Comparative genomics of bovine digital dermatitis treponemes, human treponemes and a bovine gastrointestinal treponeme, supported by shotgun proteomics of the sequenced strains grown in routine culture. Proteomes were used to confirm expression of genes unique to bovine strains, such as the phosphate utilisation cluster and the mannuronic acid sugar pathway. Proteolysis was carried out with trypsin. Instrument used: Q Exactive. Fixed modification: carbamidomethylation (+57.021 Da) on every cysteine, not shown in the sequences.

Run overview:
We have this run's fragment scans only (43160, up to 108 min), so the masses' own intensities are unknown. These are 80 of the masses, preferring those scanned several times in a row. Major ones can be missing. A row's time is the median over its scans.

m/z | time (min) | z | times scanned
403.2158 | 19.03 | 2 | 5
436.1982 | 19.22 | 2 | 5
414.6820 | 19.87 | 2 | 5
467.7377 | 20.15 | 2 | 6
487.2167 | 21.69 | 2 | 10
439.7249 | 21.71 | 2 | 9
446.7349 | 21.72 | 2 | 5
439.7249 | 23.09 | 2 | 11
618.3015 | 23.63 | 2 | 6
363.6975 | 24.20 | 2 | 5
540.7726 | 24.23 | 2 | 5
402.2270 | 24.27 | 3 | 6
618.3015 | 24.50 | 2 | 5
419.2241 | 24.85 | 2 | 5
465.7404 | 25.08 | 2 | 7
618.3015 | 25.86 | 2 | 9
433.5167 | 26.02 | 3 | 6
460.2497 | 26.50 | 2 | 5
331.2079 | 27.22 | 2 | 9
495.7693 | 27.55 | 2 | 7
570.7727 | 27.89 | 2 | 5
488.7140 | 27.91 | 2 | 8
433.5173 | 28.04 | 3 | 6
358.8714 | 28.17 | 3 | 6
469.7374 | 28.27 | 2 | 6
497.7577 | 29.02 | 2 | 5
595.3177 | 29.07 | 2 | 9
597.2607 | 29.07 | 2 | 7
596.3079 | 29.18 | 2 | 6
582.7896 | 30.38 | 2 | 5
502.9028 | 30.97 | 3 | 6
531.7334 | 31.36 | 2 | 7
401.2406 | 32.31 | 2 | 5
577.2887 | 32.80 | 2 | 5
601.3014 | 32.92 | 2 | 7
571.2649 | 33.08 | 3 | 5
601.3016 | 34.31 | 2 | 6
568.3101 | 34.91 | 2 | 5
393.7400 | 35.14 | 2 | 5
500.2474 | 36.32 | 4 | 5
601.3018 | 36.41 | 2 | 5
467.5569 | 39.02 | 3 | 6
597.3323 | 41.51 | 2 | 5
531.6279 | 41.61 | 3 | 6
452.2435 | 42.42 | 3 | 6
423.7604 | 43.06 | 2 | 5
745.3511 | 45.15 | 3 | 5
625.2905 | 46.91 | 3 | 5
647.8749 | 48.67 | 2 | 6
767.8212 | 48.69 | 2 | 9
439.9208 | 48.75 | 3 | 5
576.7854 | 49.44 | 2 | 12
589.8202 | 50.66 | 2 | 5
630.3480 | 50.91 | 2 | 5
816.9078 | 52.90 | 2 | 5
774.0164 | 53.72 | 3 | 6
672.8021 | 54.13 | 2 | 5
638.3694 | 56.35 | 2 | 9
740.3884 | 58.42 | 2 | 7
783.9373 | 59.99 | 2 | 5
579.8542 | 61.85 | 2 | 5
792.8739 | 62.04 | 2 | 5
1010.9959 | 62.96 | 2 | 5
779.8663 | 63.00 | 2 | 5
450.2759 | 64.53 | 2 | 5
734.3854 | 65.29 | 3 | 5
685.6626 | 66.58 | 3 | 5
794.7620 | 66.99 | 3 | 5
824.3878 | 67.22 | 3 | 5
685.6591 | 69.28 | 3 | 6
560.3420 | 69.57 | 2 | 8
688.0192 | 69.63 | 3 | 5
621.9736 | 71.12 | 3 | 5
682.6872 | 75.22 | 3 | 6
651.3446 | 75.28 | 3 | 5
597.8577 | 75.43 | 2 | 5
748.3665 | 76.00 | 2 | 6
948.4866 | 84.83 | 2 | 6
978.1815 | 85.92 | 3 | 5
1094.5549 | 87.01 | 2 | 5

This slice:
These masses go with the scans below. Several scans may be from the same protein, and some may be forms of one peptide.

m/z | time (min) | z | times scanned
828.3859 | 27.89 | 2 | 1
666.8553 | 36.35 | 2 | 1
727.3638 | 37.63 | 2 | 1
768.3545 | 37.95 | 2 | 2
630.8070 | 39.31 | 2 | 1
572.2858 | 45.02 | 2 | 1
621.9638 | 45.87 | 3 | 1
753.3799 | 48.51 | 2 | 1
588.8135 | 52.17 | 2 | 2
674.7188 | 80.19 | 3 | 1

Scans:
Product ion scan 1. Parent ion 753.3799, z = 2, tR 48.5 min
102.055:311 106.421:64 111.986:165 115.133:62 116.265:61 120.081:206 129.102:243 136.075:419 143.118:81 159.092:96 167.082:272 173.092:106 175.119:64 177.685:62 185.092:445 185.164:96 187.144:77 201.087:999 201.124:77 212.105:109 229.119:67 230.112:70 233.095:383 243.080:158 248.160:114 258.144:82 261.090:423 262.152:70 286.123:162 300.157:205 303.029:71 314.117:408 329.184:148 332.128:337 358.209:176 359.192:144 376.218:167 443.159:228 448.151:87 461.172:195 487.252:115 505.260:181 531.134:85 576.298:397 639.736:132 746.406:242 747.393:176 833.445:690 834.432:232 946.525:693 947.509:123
Best match: EMAEVISGIAEQTK
Reliability: 0.99
Fragment ions: 201.087 is internal AE; 946.525 is y9; 833.445 is y8; 261.090 is b2; 314.117 is b3-H2O; 576.298 is y5; 233.095 is a2; 332.128 is b3; 102.055 is a1; 129.102 is y1-H2O; 746.406 is y7; 443.159 is b4-H2O; 300.157 is internal AEV; 461.172 is b4; 505.260 is y4; 358.209 is y3-H2O; 376.218 is y3; 243.080 is b2-H2O; 329.184 is internal SGIA; 359.192 is y3-NH3; 487.252 is y4-H2O; 248.160 is y2; 212.105 is internal QT-H2O; 173.092 is internal AE-CO; 258.144 is internal ISG; 201.124 is internal IS; 230.112 is internal QT; 229.119 is internal EV

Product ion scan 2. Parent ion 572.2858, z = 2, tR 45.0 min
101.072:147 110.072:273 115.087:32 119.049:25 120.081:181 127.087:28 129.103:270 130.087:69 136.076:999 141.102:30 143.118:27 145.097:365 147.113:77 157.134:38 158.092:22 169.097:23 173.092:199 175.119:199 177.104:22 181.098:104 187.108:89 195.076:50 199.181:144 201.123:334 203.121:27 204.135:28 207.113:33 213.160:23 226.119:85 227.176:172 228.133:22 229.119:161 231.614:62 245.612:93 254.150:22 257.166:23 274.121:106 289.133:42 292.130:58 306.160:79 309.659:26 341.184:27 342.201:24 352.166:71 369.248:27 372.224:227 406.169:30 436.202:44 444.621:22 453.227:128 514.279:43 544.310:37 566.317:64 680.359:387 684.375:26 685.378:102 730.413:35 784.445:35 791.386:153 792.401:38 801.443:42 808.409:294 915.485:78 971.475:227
Best match: TAYQNLFMR
Reliability: 0.99
Fragment ions: 136.076 is Imm-Y; 680.359 is y5; 145.097 is a2; 808.409 is y6; 971.475 is y7; 173.092 is b2; 175.119 is y1; 120.081 is Imm-F; 791.386 is y6-NH3; 101.072 is Imm-Q; 453.227 is y3; 306.160 is y2; 566.317 is y4; 292.130 is internal YQ; 436.202 is y3-NH3; 289.133 is y2-NH3; 228.133 is internal NL; 158.092 is y1-NH3
Likely co-fragmented peptide: DLLASVTAPQK (2+, m/z 571.83): 147.113 is y1; 229.119 is b2; 342.201 is b3; 372.224 is y3; 544.310 is y5; 730.413 is y7; 801.443 is y8

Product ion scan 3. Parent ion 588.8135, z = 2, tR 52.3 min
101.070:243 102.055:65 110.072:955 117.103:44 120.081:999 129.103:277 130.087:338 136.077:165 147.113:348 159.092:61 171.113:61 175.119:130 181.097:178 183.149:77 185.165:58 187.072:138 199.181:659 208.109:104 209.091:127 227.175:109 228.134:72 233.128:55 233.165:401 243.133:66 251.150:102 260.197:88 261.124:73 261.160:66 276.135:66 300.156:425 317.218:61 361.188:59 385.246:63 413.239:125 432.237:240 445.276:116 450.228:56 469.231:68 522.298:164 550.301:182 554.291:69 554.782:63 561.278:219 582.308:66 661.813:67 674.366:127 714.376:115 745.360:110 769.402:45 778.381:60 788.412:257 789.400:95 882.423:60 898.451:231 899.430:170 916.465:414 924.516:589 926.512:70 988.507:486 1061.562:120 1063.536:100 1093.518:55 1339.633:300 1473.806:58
Best match: LFQNLEAWR
Reliability: 0.99
Fragment ions: 120.081 is Imm-F; 916.465 is y7; 233.165 is a2; 788.412 is y6; 101.070 is Imm-Q; 432.237 is y3; 898.451 is y7-H2O; 561.278 is y4; 899.430 is y7-NH3; 175.119 is y1; 674.366 is y5; 1063.536 is y8; 261.160 is b2; 102.055 is Imm-E; 159.092 is Imm-W; 450.228 is y7-NH3^2
Likely co-fragmented peptide: ILGELIHPIAM[Oxidation]DQGLK (3+, m/z 588.66): 147.113 is y1; 227.175 is b2; 260.197 is y2; 317.218 is y3; 413.239 is b4; 445.276 is y4; 778.381 is y7

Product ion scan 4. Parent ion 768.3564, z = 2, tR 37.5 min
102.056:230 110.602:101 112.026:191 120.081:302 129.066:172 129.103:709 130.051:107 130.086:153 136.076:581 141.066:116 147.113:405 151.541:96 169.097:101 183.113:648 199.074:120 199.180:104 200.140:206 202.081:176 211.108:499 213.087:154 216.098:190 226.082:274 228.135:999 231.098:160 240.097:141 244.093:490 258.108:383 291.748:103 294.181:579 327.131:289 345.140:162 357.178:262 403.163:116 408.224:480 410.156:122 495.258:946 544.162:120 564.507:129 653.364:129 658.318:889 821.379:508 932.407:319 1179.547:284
Best match: LNETEQYYSNFK
Reliability: 0.99
Fragment ions: 228.135 is b2; 495.258 is y4; 658.318 is y5; 129.103 is y1-H2O; 136.076 is Imm-Y; 294.181 is y2; 821.379 is y6; 211.108 is b2-NH3; 244.093 is internal NE; 408.224 is y3; 147.113 is y1; 258.108 is internal EQ; 932.407 is y7-NH3; 120.081 is Imm-F; 327.131 is internal NET-H2O; 1179.547 is y9; 226.082 is internal NE-H2O; 357.178 is b3; 102.056 is Imm-E; 200.140 is a2; 216.098 is internal NE-CO; 202.081 is internal SN; 345.140 is internal NET; 231.098 is internal ET; 213.087 is internal ET-H2O; 130.086 is y1-NH3; 240.097 is internal EQ-H2O

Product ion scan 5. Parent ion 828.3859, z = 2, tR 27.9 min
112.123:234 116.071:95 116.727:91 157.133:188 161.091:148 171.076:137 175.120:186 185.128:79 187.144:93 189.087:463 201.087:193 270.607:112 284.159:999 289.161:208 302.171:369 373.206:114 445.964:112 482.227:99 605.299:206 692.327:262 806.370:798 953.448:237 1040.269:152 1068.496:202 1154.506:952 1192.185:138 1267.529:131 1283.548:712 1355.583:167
Best match: STLAESNFNSSTQNR
Reliability: 0.99
Fragment ions: 284.159 is b3-H2O; 1154.506 is y10; 806.370 is y7; 1283.548 is y11; 189.087 is b2; 302.171 is b3; 692.327 is y6; 953.448 is y8; 289.161 is y2; 605.299 is y5; 201.087 is internal AE; 157.133 is internal LA-CO; 175.120 is y1; 161.091 is a2; 171.076 is b2-H2O; 373.206 is b4; 185.128 is internal LA

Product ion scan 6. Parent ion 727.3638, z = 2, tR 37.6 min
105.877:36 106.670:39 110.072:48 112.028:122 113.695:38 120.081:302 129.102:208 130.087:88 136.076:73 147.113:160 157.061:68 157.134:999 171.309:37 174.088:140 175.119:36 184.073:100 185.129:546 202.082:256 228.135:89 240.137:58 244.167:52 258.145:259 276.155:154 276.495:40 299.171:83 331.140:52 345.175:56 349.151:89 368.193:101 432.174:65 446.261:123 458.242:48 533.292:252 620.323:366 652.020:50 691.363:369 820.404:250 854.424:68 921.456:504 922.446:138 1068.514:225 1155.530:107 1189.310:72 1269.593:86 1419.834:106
Best match: ALNSFTEASSGIEK
Reliability: 0.99
Fragment ions: 157.134 is a2; 185.129 is b2; 921.456 is y9; 691.363 is y7; 620.323 is y6; 120.081 is Imm-F; 258.145 is y2-H2O; 202.082 is internal NS; 533.292 is y5; 820.404 is y8; 1068.514 is y10; 129.102 is y1-H2O; 147.113 is y1; 276.155 is y2; 174.088 is internal NS-CO; 446.261 is y4; 368.193 is b4-H2O; 184.073 is internal NS-H2O; 228.135 is internal LN; 349.151 is internal NSF; 130.087 is y1-NH3; 1269.593 is y12; 299.171 is b3; 345.175 is internal SSGI; 331.140 is internal NSF-H2O

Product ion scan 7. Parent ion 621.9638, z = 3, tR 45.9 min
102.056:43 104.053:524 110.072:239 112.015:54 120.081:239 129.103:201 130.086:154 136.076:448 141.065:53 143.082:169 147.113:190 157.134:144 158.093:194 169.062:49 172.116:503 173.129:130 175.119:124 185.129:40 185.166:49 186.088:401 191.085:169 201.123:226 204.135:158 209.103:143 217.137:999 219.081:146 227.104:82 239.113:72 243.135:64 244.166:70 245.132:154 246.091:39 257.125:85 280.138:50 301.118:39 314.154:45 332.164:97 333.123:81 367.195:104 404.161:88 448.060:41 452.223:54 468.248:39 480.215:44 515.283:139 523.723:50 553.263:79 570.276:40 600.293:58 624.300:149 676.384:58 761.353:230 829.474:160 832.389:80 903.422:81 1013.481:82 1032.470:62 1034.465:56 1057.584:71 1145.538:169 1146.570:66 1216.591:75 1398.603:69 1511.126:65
Best match: MLSMNAAIEAAHAGEYGK
Reliability: 0.99
Fragment ions: 217.137 is a2; 104.053 is Imm-M; 136.076 is Imm-Y; 186.088 is internal NA; 110.072 is Imm-H; 761.353 is y7; 201.123 is internal LS; 129.103 is y1-H2O; 158.093 is internal NA-CO; 147.113 is y1; 1145.538 is y11; 143.082 is internal AA; 191.085 is internal SM-CO; 204.135 is y2; 245.132 is b2; 130.086 is y1-NH3; 624.300 is y6; 219.081 is internal SM; 157.134 is internal AI-CO; 209.103 is internal AH; 173.129 is internal LS-CO; 367.195 is y3; 332.164 is b3; 404.161 is internal SMNA; 257.125 is internal NAA; 333.123 is internal SMN; 903.422 is y9; 832.389 is y8; 553.263 is y5; 1216.591 is y12; 243.135 is internal IE; 1032.470 is b10; 600.293 is y12-NH3^2; 452.223 is y9^2; 280.138 is internal AAH; 314.154 is b3-H2O; 102.056 is Imm-E; 185.129 is internal AI; 246.091 is internal MN

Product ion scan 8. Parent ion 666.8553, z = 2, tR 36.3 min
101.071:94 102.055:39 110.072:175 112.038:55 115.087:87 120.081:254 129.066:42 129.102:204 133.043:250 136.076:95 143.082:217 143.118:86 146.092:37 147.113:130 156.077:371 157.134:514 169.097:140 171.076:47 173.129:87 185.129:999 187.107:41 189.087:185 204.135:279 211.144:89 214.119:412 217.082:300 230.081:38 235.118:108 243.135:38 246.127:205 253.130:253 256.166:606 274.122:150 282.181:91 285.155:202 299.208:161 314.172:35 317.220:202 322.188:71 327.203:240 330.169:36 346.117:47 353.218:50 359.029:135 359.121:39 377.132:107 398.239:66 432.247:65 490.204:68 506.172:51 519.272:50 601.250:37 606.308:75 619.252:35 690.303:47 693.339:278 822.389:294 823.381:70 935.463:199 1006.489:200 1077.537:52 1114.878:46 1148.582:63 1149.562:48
Best match: LAAAALESSSDIGK
Reliability: 0.99
Fragment ions: 185.129 is b2; 256.166 is b3; 157.134 is a2; 214.119 is internal AAA; 217.082 is internal ES; 822.389 is y8; 204.135 is y2; 693.339 is y7; 327.203 is b4; 143.082 is internal AA; 129.102 is y1-H2O; 317.220 is y3; 285.155 is internal AAAA; 1006.489 is y10; 935.463 is y9; 189.087 is internal ES-CO; 299.208 is y3-H2O; 147.113 is y1; 377.132 is internal SSSD; 115.087 is internal AA-CO; 606.308 is y6; 398.239 is b5; 432.247 is y4; 1148.582 is y12; 1077.537 is y11; 519.272 is y5; 187.107 is y2-NH3; 102.055 is Imm-E; 243.135 is internal LE; 330.169 is internal LES; 314.172 is internal ALE

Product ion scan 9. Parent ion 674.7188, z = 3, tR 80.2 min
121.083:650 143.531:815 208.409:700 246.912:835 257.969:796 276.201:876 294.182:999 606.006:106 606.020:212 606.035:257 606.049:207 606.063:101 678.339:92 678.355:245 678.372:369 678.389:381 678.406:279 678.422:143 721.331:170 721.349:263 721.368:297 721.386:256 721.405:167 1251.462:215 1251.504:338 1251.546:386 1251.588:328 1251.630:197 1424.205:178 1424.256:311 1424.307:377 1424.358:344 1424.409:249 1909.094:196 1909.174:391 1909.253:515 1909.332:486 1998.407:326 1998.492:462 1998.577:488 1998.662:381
Best match: no peptide assigned

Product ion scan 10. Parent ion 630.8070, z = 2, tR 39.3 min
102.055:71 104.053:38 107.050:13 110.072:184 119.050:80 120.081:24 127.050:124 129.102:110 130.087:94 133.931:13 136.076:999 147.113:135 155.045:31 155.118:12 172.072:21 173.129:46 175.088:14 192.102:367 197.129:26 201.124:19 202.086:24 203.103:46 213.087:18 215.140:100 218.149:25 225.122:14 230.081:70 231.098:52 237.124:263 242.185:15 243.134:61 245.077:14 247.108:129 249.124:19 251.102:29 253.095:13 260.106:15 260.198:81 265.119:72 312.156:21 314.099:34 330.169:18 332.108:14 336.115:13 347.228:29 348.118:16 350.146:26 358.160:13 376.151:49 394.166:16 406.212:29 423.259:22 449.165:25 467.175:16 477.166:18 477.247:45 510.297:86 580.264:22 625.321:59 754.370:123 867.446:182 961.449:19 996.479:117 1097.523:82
Best match: YTELEDSYLK
Reliability: 0.99
Fragment ions: 136.076 is Imm-Y; 237.124 is a2; 867.446 is y7; 147.113 is y1; 247.108 is b2-H2O; 754.370 is y6; 996.479 is y8; 129.102 is y1-H2O; 215.140 is internal EL-CO; 130.087 is y1-NH3; 510.297 is y4; 1097.523 is y9; 260.198 is y2; 265.119 is b2; 102.055 is Imm-E; 243.134 is internal EL; 625.321 is y5; 231.098 is internal TE; 376.151 is b3-H2O; 203.103 is internal TE-CO; 314.099 is internal EDS-H2O; 251.102 is internal SY; 423.259 is y3; 213.087 is internal TE-H2O; 394.166 is b3; 242.185 is y2-H2O; 332.108 is internal EDS; 225.122 is internal EL-H2O; 245.077 is internal ED; 358.160 is internal LED

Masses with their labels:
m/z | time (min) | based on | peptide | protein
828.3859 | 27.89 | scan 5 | STLAESNFNSSTQNR | Methyl-accepting chemotaxis protein (S5ZU23)
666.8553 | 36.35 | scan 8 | LAAAALESSSDIGK | Methyl-accepting chemotaxis protein (S5ZU23)
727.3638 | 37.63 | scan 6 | ALNSFTEASSGIEK | Methyl-accepting chemotaxis protein (S5ZU23)
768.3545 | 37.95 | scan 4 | LNETEQYYSNFK | Methyl-accepting chemotaxis protein (S5ZU23)
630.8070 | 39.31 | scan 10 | YTELEDSYLK | Methyl-accepting chemotaxis protein (S5ZU23)
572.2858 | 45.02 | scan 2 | TAYQNLFMR | Methyl-accepting chemotaxis protein (S5ZU23)
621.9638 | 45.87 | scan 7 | MLSMNAAIEAAHAGEYGK | Methyl-accepting chemotaxis protein (S5ZU23)
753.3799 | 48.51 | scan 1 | EMAEVISGIAEQTK | Methyl-accepting chemotaxis protein (S5ZU23)
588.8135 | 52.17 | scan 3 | LFQNLEAWR | Methyl-accepting chemotaxis protein (S5ZU23)
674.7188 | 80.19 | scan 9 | unknown | -

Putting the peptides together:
- Scans 1, 2, 3, 4, 5, 6, 7, 8 and 10: 9 peptides of Methyl-accepting chemotaxis protein (TPE_1165, S5ZU23, Treponema pedis). These scans cover residues 75-86, 112-120, 153-161, 273-286, 288-302, 353-362, 435-466 and 478-491 of its 549 residues.